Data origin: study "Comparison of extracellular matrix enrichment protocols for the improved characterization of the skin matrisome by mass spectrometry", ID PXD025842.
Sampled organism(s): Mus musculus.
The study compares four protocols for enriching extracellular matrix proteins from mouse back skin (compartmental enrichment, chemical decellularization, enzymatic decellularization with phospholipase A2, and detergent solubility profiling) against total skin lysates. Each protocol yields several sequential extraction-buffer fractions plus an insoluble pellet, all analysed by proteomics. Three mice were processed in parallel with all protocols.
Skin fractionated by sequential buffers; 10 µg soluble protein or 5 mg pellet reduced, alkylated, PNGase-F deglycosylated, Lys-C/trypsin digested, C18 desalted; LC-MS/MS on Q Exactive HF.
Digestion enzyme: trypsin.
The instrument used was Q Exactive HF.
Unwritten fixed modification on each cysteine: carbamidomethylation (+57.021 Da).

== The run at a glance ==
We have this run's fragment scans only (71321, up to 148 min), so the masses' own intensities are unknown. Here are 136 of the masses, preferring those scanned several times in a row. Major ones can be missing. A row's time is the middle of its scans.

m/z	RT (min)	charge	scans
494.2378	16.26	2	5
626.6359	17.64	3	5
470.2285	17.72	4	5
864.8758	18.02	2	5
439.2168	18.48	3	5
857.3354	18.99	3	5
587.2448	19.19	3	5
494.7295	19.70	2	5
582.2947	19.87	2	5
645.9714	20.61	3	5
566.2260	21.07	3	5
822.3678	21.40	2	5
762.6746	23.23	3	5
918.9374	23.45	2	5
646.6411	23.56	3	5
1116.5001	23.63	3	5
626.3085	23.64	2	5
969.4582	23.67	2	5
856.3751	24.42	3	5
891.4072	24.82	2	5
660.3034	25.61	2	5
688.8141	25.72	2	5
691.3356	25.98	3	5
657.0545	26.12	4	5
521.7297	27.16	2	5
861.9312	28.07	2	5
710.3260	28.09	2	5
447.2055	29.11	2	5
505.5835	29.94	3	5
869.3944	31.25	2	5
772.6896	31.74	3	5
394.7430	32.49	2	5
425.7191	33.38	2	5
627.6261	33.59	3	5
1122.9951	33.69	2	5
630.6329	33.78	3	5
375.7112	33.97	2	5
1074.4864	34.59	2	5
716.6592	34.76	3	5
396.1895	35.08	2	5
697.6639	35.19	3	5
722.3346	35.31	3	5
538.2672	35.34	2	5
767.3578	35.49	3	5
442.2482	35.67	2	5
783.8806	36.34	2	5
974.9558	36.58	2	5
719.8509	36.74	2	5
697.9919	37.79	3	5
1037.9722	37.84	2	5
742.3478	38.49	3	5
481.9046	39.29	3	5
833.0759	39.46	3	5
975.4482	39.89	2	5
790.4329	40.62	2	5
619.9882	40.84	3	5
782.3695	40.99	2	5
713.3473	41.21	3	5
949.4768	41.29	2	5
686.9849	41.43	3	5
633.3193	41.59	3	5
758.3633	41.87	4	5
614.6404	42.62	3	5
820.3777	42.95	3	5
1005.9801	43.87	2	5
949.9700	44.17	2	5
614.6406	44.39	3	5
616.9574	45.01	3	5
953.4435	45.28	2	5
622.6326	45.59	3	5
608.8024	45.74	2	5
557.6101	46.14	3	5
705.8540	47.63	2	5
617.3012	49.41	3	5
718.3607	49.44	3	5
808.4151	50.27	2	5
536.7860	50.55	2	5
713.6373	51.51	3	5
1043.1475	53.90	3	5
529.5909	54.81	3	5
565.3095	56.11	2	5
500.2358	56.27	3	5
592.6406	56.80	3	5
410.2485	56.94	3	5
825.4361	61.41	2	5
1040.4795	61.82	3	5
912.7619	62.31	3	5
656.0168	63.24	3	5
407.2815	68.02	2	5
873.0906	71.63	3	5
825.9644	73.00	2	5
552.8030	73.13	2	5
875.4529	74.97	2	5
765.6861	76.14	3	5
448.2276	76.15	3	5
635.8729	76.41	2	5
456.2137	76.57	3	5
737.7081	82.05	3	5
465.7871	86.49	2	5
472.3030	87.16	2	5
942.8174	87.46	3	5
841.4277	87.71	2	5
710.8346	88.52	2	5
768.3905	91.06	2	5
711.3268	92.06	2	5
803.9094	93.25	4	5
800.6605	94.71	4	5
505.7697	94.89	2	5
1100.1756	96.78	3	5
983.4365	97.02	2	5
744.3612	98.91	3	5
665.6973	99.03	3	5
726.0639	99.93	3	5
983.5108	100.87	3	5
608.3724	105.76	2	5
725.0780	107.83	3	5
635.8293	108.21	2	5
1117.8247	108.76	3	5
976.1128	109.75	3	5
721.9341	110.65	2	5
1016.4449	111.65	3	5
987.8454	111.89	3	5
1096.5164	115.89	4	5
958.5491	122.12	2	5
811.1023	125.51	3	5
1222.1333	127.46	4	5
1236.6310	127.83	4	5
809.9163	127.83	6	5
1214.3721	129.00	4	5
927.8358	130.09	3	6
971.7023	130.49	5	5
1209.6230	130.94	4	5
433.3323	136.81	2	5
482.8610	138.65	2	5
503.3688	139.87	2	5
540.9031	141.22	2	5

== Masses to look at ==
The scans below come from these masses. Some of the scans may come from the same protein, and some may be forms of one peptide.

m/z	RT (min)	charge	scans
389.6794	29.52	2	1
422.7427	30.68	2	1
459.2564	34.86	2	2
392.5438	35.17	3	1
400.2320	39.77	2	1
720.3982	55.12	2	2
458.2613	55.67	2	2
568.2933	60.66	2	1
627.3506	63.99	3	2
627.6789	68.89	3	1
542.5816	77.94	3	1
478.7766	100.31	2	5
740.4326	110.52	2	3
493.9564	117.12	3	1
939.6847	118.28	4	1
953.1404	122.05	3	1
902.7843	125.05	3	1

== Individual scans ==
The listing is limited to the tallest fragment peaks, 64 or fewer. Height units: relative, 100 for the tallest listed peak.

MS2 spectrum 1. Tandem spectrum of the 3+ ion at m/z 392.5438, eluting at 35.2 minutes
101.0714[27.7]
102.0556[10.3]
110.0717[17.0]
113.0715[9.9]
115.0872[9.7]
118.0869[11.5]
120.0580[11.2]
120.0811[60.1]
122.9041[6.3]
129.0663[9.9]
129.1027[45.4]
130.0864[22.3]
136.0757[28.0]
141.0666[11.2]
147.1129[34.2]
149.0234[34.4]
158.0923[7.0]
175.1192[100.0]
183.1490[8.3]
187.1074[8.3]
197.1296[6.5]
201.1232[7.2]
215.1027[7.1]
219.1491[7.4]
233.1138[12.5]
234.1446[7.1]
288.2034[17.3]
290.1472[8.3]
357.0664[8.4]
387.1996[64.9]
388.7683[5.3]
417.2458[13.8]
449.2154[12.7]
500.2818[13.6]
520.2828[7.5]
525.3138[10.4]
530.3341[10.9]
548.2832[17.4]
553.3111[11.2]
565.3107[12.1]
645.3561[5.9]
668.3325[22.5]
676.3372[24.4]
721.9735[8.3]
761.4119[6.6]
Peak assignments: 175.1192 y1 +R; 290.1472 y2 +D; 387.1996 y3 +P; 500.2818 y4 +L; 449.2154 b3 +YRE; 548.2832 b4 +V; 676.3372 b5 +Q; 158.0923 y1-NH3; 101.0714 Imm-Q; 102.0556 Imm-E; 136.0757 Imm-Y
Proposed sequence: YREVQLPDR, secure

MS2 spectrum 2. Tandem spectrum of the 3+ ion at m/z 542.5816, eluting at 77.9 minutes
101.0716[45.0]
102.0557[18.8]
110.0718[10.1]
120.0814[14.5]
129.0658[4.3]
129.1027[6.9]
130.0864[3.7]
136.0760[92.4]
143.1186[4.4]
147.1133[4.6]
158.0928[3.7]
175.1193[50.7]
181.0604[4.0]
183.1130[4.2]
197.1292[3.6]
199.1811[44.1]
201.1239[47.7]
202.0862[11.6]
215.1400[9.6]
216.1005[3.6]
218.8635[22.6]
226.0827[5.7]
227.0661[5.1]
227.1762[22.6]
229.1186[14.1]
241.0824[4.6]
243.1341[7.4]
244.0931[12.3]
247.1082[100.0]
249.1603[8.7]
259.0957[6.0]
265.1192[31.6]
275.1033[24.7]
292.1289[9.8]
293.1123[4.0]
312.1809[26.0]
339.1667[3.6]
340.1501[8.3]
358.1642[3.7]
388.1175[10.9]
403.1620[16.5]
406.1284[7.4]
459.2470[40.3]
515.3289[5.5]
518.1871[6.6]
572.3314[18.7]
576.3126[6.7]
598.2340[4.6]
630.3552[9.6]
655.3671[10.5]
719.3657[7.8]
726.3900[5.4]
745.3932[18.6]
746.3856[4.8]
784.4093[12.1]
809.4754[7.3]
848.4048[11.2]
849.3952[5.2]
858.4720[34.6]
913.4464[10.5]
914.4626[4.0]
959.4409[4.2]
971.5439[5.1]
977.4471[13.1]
Peak assignments: 175.1193 y1 +R; 312.1809 y2 +H; 459.2470 y3 +F; 572.3314 y4 +I; 719.3657 y5 +M(+15.99); 848.4048 y6 +E; 977.4471 y7 +E; 293.1123 b2 +EY; 158.0928 y1-NH3; 655.3671 y5-CH4SO; 784.4093 y6-CH4SO; 959.4409 y7-H2O; 275.1033 b2-H2O; 403.1620 b3-H2O; 518.1871 b4-H2O; 102.0557 a1; 265.1192 a2; 340.1501 internal DIE-H2O; 358.1642 internal DIE; 388.1175 internal EEM(+15.99)-H2O; 406.1284 internal EEM(+15.99); 101.0716 Imm-Q; 110.0718 Imm-H; 120.0814 Imm-F; 136.0760 Imm-Y
Proposed sequence: EYQDIEEM(+15.99)IFHR, secure

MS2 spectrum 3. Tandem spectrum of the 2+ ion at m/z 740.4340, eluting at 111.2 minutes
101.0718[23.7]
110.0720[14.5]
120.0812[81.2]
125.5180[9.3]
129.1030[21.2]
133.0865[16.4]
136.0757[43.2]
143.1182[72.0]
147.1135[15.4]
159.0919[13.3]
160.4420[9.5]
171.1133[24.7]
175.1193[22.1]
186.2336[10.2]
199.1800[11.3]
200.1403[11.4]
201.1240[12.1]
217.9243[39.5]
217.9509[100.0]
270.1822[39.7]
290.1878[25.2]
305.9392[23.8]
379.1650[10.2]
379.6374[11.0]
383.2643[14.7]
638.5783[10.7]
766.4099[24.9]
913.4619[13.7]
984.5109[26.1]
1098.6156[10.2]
Peak assignments: 147.1135 y1 +K; 766.4099 y6; 913.4619 y7 +F; 984.5109 y8 +A; 171.1133 b2 +GL; 270.1822 b3 +V; 383.2643 b4 +L; 129.1030 y1-H2O; 143.1182 a2; 101.0718 Imm-Q; 120.0812 Imm-F; 136.0757 Imm-Y
Proposed sequence: GLVLIAFSQYLQK, secure

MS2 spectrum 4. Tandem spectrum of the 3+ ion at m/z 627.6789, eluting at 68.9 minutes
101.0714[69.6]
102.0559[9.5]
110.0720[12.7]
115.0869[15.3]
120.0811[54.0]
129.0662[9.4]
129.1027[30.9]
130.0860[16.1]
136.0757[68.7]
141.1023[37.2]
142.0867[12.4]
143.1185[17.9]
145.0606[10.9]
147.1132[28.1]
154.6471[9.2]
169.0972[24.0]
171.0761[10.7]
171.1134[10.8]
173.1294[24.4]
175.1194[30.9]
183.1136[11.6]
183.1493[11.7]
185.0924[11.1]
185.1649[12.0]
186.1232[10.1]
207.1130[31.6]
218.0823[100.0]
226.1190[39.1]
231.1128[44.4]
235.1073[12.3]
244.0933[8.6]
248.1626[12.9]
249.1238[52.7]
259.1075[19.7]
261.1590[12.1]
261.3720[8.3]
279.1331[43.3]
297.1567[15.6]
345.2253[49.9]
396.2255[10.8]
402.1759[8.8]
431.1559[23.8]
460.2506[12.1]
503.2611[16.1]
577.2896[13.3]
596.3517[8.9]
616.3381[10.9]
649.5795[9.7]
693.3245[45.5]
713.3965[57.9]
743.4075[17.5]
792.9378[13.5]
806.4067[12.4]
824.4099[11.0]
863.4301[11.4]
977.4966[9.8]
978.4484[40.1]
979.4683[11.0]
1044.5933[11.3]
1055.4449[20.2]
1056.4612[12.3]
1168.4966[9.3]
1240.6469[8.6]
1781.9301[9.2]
Peak assignments: 175.1194 y1 +R; 345.2253 y3 +LG; 460.2506 y4 +N(+0.98); 743.4075 y14++; 792.9378 y15++ +V; 169.0972 b2 +AP; 297.1567 b3 +Q; 396.2255 b4 +V; 141.1023 a2; 101.0714 Imm-Q; 102.0559 Imm-E
Proposed sequence: APQVSTPTLVEAARN(+0.98)LGR, favoured

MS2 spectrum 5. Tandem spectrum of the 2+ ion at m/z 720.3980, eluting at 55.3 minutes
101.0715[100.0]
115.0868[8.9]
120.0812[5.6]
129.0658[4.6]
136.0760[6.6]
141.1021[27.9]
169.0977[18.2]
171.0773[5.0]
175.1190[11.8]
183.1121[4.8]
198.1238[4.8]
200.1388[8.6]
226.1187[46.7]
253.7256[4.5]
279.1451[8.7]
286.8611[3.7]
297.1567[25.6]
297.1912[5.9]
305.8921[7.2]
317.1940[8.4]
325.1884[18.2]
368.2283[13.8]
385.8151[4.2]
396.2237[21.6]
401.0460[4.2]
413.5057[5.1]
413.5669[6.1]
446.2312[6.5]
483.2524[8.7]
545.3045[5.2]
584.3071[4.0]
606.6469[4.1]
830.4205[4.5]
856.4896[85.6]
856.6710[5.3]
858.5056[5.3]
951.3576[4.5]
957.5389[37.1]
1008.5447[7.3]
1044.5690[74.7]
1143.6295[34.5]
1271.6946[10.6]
Peak assignments: 175.1190 y1 +R; 317.1940 y3 +AA; 446.2312 y4 +E; 545.3045 y5 +V; 856.4896 y8 +PTL; 957.5389 y9 +T; 1044.5690 y10 +S; 1143.6295 y11 +V; 1271.6946 y12 +Q; 169.0977 b2 +AP; 297.1567 b3 +Q; 396.2237 b4 +V; 483.2524 b5 +S; 584.3071 b6 +T; 279.1451 b3-H2O; 141.1021 a2; 368.2283 a4; 198.1238 internal PQ-CO; 226.1187 internal PQ; 325.1884 internal PQV; 101.0715 Imm-Q
Proposed sequence: APQVSTPTLVEAAR, secure

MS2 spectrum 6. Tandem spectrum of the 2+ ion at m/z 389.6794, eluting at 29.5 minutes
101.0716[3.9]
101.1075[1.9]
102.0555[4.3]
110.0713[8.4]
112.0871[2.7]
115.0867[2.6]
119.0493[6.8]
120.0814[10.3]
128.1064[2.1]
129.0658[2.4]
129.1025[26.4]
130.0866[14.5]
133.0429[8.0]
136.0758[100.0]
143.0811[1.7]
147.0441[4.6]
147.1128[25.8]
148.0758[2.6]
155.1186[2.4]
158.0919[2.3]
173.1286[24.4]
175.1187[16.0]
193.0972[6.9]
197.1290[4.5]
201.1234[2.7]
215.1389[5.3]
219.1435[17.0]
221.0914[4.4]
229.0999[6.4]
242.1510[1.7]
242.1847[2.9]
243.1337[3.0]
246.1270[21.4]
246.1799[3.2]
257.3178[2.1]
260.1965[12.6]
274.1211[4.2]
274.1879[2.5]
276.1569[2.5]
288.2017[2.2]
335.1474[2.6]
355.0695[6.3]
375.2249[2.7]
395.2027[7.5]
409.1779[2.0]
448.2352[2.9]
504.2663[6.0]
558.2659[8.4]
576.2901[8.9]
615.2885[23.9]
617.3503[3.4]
Peak assignments: 175.1187 y1 +R; 558.2659 y5; 615.2885 y6 +G; 221.0914 b2 +YG; 158.0919 y1-NH3; 193.0972 a2; 112.0871 Imm-R-NH3; 136.0758 Imm-Y
Proposed sequence: YGDGNPR, favoured

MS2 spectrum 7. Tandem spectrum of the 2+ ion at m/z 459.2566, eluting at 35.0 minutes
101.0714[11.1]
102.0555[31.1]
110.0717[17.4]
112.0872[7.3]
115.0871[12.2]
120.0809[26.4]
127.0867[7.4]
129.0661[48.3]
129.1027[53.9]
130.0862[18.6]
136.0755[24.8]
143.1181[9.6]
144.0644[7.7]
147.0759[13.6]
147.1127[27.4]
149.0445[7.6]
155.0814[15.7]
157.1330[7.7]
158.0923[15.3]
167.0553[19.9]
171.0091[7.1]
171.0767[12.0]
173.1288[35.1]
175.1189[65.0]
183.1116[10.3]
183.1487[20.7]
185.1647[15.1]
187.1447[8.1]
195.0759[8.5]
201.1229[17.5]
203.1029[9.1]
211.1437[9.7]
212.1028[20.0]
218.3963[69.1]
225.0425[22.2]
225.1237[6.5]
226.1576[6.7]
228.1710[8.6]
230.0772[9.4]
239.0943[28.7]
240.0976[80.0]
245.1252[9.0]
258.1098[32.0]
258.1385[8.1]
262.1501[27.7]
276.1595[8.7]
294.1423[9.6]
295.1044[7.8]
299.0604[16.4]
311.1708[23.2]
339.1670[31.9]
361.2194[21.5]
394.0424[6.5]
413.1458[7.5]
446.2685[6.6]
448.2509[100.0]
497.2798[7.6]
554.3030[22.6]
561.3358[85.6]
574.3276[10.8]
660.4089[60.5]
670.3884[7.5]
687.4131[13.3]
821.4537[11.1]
Peak assignments: 175.1189 y1 +R; 262.1501 y2 +S; 361.2194 y3 +V; 448.2509 y4 +S; 561.3358 y5 +L; 660.4089 y6 +V; 258.1098 b2 +EQ; 158.0923 y1-NH3; 245.1252 y2-NH3; 240.0976 b2-H2O; 339.1670 b3-H2O; 102.0555 a1; 173.1288 internal LS-CO; 183.1116 internal LS-H2O; 201.1229 internal LS; 101.0714 Imm-Q; 112.0872 Imm-R-NH3
Proposed sequence: EQVLSVSR, secure

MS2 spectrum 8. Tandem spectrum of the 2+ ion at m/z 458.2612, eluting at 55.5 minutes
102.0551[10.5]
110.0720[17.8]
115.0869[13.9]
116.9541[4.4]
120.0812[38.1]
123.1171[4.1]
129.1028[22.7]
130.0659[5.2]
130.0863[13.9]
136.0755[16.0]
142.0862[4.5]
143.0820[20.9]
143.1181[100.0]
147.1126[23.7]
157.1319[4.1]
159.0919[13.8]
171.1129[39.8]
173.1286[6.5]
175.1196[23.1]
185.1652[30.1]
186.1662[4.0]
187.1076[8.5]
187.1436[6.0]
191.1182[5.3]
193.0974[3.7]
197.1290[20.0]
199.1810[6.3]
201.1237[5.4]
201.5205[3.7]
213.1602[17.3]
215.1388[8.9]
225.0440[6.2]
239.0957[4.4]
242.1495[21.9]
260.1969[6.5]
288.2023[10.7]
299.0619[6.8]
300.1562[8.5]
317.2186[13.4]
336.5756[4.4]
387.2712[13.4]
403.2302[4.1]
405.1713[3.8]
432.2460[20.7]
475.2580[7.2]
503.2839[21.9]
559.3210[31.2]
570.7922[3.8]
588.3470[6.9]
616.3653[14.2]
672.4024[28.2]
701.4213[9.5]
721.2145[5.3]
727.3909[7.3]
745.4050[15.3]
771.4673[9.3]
Peak assignments: 147.1126 y1 +K; 260.1969 y2 +I; 317.2186 y3 +G; 432.2460 y4 +N(+0.98); 503.2839 y5 +A; 616.3653 y6 +L; 745.4050 y7 +E; 171.1129 b2 +GL; 300.1562 b3 +E; 129.1028 y1-H2O; 130.0863 y1-NH3; 727.3909 y7-H2O; 143.1181 a2; 102.0551 Imm-E
Proposed sequence: GLELAN(+0.98)GIK, secure

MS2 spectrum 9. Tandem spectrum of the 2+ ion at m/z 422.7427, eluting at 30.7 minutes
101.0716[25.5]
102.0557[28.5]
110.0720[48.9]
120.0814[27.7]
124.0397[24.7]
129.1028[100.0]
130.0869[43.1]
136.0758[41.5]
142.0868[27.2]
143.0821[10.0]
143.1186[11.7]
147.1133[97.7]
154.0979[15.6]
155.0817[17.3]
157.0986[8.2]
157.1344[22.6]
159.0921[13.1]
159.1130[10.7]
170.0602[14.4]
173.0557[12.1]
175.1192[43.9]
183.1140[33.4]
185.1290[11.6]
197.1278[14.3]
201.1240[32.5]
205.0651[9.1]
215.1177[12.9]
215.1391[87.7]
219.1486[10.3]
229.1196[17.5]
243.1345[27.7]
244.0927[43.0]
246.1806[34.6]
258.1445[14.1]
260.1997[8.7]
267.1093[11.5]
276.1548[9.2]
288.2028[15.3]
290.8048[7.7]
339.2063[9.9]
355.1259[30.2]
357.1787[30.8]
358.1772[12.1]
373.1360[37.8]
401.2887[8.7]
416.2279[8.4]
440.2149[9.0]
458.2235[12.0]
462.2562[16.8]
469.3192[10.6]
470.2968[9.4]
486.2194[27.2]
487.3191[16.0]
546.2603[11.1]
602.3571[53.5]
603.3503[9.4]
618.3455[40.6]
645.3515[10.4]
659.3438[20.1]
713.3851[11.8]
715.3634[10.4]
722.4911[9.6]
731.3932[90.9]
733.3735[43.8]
Peak assignments: 147.1133 y1 +K; 246.1806 y2 +V; 487.3191 y4 +QI; 602.3571 y5 +D; 731.3932 y6 +E; 243.1345 b2 +IE; 486.2194 b4 +DQ; 129.1028 y1-H2O; 130.0869 y1-NH3; 470.2968 y4-NH3; 713.3851 y6-H2O; 215.1391 a2; 458.2235 a4; 355.1259 internal EDQ-H2O; 357.1787 internal DQI; 373.1360 internal EDQ; 101.0716 Imm-Q; 102.0557 Imm-E
Proposed sequence: IEDQIVK, probable; LEDQIVK, outside chance
The I/L forms fit the peaks equally well.

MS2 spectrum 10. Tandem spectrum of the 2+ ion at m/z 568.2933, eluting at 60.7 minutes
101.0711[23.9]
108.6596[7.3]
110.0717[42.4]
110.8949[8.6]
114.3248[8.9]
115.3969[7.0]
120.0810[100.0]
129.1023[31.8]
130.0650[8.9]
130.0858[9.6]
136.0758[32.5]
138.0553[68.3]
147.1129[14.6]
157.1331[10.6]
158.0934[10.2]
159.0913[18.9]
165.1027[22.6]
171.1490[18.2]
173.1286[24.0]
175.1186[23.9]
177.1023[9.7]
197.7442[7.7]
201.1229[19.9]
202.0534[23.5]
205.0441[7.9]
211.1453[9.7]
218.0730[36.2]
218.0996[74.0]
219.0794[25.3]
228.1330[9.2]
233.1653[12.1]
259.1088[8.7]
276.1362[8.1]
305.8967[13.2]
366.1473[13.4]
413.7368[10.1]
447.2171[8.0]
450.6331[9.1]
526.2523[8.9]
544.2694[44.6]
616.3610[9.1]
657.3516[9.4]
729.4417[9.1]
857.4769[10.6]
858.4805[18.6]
Peak assignments: 147.1129 y1 +K; 447.2171 y4 +DQG; 544.2694 y5 +P; 657.3516 y6 +L; 219.0794 b2 +AM(+15.99); 366.1473 b3 +F; 129.1023 y1-H2O; 130.0858 y1-NH3; 526.2523 y5-H2O; 101.0711 Imm-Q; 120.0810 Imm-F
Proposed sequence: AM(+15.99)FILPDQGK, secure

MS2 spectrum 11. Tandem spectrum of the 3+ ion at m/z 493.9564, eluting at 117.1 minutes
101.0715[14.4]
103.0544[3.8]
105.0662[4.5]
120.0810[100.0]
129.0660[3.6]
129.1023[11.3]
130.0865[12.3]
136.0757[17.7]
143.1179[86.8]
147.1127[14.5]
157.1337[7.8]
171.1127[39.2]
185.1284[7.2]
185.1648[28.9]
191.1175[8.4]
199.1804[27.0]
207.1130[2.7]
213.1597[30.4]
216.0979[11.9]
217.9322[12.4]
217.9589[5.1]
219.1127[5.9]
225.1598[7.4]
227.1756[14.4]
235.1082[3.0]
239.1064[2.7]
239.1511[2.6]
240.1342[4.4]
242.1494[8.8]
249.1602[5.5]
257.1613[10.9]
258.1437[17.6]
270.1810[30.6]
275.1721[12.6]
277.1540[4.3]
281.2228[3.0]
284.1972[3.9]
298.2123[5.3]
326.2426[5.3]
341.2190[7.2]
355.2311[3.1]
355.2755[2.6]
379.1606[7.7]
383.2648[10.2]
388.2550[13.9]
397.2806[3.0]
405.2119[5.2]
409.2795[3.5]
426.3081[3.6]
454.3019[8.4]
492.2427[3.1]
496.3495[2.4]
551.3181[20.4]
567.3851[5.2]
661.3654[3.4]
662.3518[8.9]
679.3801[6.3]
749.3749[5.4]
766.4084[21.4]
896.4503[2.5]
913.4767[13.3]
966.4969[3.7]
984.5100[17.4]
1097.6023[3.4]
Same neutral mass as scan 3, at another charge, but 6 min later. Shared peaks include scan 3's b2, b3, b4, y1, y6, y7 and y8.
Peak assignments: 147.1127 y1 +K; 275.1721 y2 +Q; 388.2550 y3 +L; 551.3181 y4 +Y; 679.3801 y5 +Q; 766.4084 y6 +S; 913.4767 y7 +F; 984.5100 y8 +A; 1097.6023 y9 +I; 171.1127 b2 +GL; 270.1810 b3 +V; 383.2648 b4 +L; 496.3495 b5 +I; 567.3851 b6 +A; 129.1023 y1-H2O; 130.0865 y1-NH3; 257.1613 y2-H2O; 258.1437 y2-NH3; 662.3518 y5-NH3; 749.3749 y6-NH3; 896.4503 y7-NH3; 966.4969 y8-H2O; 143.1179 a2; 157.1337 internal IA-CO; 185.1284 internal IA; 185.1648 internal LV-CO; 191.1175 internal AF-CO; 199.1804 internal LI-CO; 207.1130 internal FS-CO; 213.1597 internal LV; 216.0979 internal SQ; 219.1127 internal AF; 227.1756 internal LI; 235.1082 internal FS; 242.1494 internal LQ; 249.1602 internal YL-CO; 277.1540 internal YL; 298.2123 internal LIA; 326.2426 internal LVL; 379.1606 internal SQY; 397.2806 internal VLIA; 405.2119 internal QYL; 492.2427 internal SQYL; 101.0715 Imm-Q; 120.0810 Imm-F; 136.0757 Imm-Y
Proposed sequence: GLVLIAFSQYLQK, secure

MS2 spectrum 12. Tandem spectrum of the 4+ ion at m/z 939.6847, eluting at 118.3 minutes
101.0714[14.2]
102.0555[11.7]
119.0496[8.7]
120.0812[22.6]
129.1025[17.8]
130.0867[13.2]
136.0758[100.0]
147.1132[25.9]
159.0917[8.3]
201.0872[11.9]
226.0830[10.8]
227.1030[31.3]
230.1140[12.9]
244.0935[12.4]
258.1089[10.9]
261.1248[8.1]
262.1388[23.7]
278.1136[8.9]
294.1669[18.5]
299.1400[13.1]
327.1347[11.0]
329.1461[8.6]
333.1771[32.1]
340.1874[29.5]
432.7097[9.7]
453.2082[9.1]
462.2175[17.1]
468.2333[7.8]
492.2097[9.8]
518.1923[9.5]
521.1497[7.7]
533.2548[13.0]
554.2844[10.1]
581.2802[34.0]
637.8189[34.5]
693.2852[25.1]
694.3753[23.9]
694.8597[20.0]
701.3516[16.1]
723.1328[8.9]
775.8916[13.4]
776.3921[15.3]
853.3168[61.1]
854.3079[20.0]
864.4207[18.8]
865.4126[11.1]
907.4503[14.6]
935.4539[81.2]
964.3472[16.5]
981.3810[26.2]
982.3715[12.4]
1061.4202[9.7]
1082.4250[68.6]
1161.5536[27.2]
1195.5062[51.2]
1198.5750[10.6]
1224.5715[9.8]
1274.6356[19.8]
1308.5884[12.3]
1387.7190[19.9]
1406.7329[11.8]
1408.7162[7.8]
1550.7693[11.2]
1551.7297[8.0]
Peak assignments: 147.1132 y1 +K; 262.1388 y2 +D; 333.1771 y3 +A; 462.2175 y4 +E; 533.2548 y5 +A; 693.2852 y6 +C; 853.3168 y7 +C; 981.3810 y8 +Q; 1082.4250 y9 +T; 1195.5062 y10 +L; 1308.5884 y11 +I; 294.1669 b2 +RH; 554.2844 b4 +PY; 701.3516 b5 +F; 864.4207 b6 +Y; 432.7097 b6++; 935.4539 b7 +A; 468.2333 b7++; 1161.5536 b9 +PE; 581.2802 b9++; 1274.6356 b10 +L; 637.8189 b10++; 1387.7190 b11 +L; 1550.7693 b12 +Y; 775.8916 b12++; 1224.5715 b19++; 129.1025 y1-H2O; 130.0867 y1-NH3; 964.3472 y8-NH3; 201.0872 internal AE; 226.0830 internal NE-H2O; 227.1030 internal PE; 230.1140 internal TQ; 244.0935 internal NE; 258.1089 internal EQ; 261.1248 internal PY; 278.1136 internal YN; 299.1400 internal YY-CO; 327.1347 internal YY; 329.1461 internal AEQ; 340.1874 internal PEL; 492.2097 internal YAEQ; 521.1497 internal CCAE; 101.0714 Imm-Q; 102.0555 Imm-E; 120.0812 Imm-F; 136.0758 Imm-Y; 776.3921 b12++ isotope
Proposed sequence: RHPYFYAPELLYYAEQYNEILTQCCAEADK, secure

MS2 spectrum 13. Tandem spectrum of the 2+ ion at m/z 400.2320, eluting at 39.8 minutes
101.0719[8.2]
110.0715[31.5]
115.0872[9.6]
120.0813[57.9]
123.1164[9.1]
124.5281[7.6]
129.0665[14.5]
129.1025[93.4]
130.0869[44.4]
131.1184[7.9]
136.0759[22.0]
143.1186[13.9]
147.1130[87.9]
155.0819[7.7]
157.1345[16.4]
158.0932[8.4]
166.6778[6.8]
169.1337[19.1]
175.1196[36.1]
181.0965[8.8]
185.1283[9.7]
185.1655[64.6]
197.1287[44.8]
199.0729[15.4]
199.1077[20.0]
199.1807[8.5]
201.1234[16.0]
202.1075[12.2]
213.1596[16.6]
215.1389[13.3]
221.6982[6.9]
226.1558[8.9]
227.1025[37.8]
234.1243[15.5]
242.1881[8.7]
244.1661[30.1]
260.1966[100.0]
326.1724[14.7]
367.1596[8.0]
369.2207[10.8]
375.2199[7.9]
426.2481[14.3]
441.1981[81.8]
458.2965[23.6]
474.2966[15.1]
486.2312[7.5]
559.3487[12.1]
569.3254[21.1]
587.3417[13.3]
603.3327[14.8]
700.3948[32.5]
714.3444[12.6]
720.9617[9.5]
Peak assignments: 147.1130 y1 +K; 260.1966 y2 +I; 375.2199 y3 +D; 474.2966 y4 +V; 603.3327 y5 +E; 700.3948 y6 +P; 197.1287 b2 +VP; 326.1724 b3 +E; 129.1025 y1-H2O; 130.0869 y1-NH3; 242.1881 y2-H2O; 169.1337 a2; 441.1981 internal PEVD
Proposed sequence: VPEVDIK, secure

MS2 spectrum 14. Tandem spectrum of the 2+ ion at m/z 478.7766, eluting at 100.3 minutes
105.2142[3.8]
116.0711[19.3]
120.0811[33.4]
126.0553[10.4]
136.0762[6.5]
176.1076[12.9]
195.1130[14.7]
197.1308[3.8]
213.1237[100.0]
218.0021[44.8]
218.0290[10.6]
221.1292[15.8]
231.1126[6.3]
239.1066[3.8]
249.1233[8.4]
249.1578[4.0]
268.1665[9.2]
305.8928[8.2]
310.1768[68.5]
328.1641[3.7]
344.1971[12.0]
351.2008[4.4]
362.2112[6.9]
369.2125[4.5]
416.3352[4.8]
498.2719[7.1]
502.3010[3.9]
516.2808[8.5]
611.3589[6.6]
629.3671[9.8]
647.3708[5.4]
Peak assignments: 116.0711 y1 +P; 213.1237 y2 +P; 310.1768 y3 +P; 249.1233 b2 +FT; 362.2112 b3 +I; 647.3708 b6 +ATL; 195.1130 y2-H2O; 231.1126 b2-H2O; 344.1971 b3-H2O; 516.2808 b5-H2O; 629.3671 b6-H2O; 221.1292 a2; 120.0811 Imm-F
Proposed sequence: FTIATLPPP, secure

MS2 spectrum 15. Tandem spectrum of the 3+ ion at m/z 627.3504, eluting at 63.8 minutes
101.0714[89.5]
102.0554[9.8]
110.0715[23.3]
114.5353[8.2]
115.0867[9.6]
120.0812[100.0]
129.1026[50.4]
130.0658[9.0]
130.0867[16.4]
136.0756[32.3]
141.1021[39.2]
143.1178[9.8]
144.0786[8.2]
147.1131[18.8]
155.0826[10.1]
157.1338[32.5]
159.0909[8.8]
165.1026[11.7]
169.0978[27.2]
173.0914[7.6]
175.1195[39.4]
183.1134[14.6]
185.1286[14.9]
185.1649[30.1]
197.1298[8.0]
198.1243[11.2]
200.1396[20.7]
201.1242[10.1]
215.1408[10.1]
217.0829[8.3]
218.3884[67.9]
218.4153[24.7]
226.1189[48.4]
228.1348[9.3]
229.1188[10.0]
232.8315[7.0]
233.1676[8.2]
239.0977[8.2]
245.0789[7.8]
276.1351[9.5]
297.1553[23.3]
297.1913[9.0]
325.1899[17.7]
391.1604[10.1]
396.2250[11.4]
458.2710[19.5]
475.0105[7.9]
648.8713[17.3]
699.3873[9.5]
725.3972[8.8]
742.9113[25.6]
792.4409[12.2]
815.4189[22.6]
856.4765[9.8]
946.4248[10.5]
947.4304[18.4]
Against scan 5, the neutral mass is about 440.25 Da heavier. Recurring here: scan 5's b2, b3, b4 and y1.
Peak assignments: 175.1195 y1 +R; 648.8713 y12++; 699.3873 y13++ +T; 742.9113 y14++ +S; 792.4409 y15++ +V; 856.4765 y16++ +Q; 169.0978 b2 +AP; 297.1553 b3 +Q; 396.2250 b4 +V; 141.1021 a2; 101.0714 Imm-Q; 102.0554 Imm-E
Proposed sequence: APQVSTPTLVEAARNLGR, probable

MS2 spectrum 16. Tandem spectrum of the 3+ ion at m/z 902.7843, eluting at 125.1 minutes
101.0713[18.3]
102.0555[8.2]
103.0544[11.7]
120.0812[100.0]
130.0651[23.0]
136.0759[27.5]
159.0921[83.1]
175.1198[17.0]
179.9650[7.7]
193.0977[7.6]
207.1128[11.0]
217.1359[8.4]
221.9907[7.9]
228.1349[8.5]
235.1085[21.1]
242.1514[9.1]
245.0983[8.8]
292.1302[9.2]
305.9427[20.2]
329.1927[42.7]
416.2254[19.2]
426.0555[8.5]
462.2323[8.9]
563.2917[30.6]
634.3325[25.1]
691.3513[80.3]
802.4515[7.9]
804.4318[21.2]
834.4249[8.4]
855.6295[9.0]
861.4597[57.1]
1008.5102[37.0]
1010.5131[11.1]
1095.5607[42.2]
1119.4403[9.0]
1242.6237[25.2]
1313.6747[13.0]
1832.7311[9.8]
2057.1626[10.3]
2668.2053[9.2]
Peak assignments: 175.1198 y1 +R; 329.1927 y3 +GP; 416.2254 y4 +S; 563.2917 y5 +F; 634.3325 y6 +A; 691.3513 y7 +G; 804.4318 y8 +L; 861.4597 y9 +G; 1008.5102 y10 +F; 1095.5607 y11 +S; 1242.6237 y12 +F; 1313.6747 y13 +A; 235.1085 b2 +FS; 462.2323 b4 +VQ; 207.1128 a2; 228.1349 internal VQ; 242.1514 internal LGA; 292.1302 internal SFG; 101.0713 Imm-Q; 120.0812 Imm-F; 159.0921 Imm-W
Proposed sequence: FSVQGSQVSSSLWAFSFGLGAFSGPR, secure

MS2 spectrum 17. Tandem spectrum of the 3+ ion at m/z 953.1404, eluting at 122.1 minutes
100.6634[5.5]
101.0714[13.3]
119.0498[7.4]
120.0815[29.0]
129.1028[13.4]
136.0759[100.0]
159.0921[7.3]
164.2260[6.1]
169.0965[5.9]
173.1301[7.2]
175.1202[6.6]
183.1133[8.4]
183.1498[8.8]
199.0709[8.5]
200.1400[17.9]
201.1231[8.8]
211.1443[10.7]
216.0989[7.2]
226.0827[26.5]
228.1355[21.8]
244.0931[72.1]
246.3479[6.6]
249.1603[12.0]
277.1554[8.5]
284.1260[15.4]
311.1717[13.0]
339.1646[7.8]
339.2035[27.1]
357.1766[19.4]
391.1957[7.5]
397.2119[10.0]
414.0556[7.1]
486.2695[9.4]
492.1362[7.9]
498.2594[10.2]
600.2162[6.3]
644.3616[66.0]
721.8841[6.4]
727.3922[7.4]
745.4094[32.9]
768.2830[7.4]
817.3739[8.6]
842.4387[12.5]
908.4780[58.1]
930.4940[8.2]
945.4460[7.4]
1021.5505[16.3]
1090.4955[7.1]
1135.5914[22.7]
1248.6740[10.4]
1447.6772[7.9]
Peak assignments: 644.3616 y6; 745.4094 y7 +T; 908.4780 y8 +Y; 1021.5505 y9 +I; 1135.5914 y10 +N; 1248.6740 y11 +L; 244.0931 b2 +EN; 357.1766 b3 +I; 842.4387 b7; 129.1028 y1-H2O; 727.3922 y7-H2O; 226.0827 b2-H2O; 339.1646 b3-H2O; 216.0989 a2; 169.0965 internal PA; 183.1498 internal IP-CO; 200.1400 internal NI-CO; 211.1443 internal IP; 228.1355 internal NI; 249.1603 internal LY-CO; 277.1554 internal LY; 284.1260 internal PAD; 339.2035 internal PLQ; 391.1957 internal YLN; 486.2695 internal PLQF; 492.1362 internal SEDC; 498.2594 internal PADLT; 101.0714 Imm-Q; 120.0815 Imm-F; 136.0759 Imm-Y
Proposed sequence: ENIPLQFSEDCLYLNIYTPADLTK, probable

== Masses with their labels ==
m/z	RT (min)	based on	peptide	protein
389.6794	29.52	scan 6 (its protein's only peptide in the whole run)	YGDGNPR (uncertain)	Amino acid permease/ SLC12A domain-containing protein (Q8C6Y2), if the peptide is right (rests on one peptide)
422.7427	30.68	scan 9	IEDQIVK	Ide
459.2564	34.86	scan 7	EQVLSVSR	Lamp2
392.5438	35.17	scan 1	YREVQLPDR	Ide
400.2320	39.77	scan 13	VPEVDIK	Ahnak
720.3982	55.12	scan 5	APQVSTPTLVEAAR	Alb
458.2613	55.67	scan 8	GLELAN(+0.98)GIK	Ide
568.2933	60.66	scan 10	AM(+15.99)FILPDQGK	Serpina3n (or a close relative)
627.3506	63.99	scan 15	APQVSTPTLVEAARNLGR	Alb
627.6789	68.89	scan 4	APQVSTPTLVEAARN(+0.98)LGR (uncertain)	Alb, if the peptide is right
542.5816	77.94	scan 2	EYQDIEEM(+15.99)IFHR	Aoc3
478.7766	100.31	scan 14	FTIATLPPP	Psmb6
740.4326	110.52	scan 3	GLVLIAFSQYLQK	Alb
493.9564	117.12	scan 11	GLVLIAFSQYLQK	Alb
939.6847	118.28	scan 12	RHPYFYAPELLYYAEQYNEILTQCCAEADK	Alb
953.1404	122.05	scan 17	ENIPLQFSEDCLYLNIYTPADLTK	Ces1d
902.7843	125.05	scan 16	FSVQGSQVSSSLWAFSFGLGAFSGPR	Aoc3

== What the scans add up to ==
- Scans 1, 8 and 9: 3 peptides of Insulin-degrading enzyme (Ide, Q9JHR7). These scans cover residues 50-56, 66-74 and 766-774 of its 1019 residues.
- Scans 2 and 16: 2 peptides of Amine oxidase [copper-containing] 3 (Aoc3, O70423). These scans cover residues 175-186 and 323-348 of its 765 residues.
- Scans 3, 5, 11, 12 and 15: 4 peptides of Albumin (Alb, P07724). These scans cover residues 45-57, 169-198 and 439-456 of its 608 residues. Scan 4 may belong here too.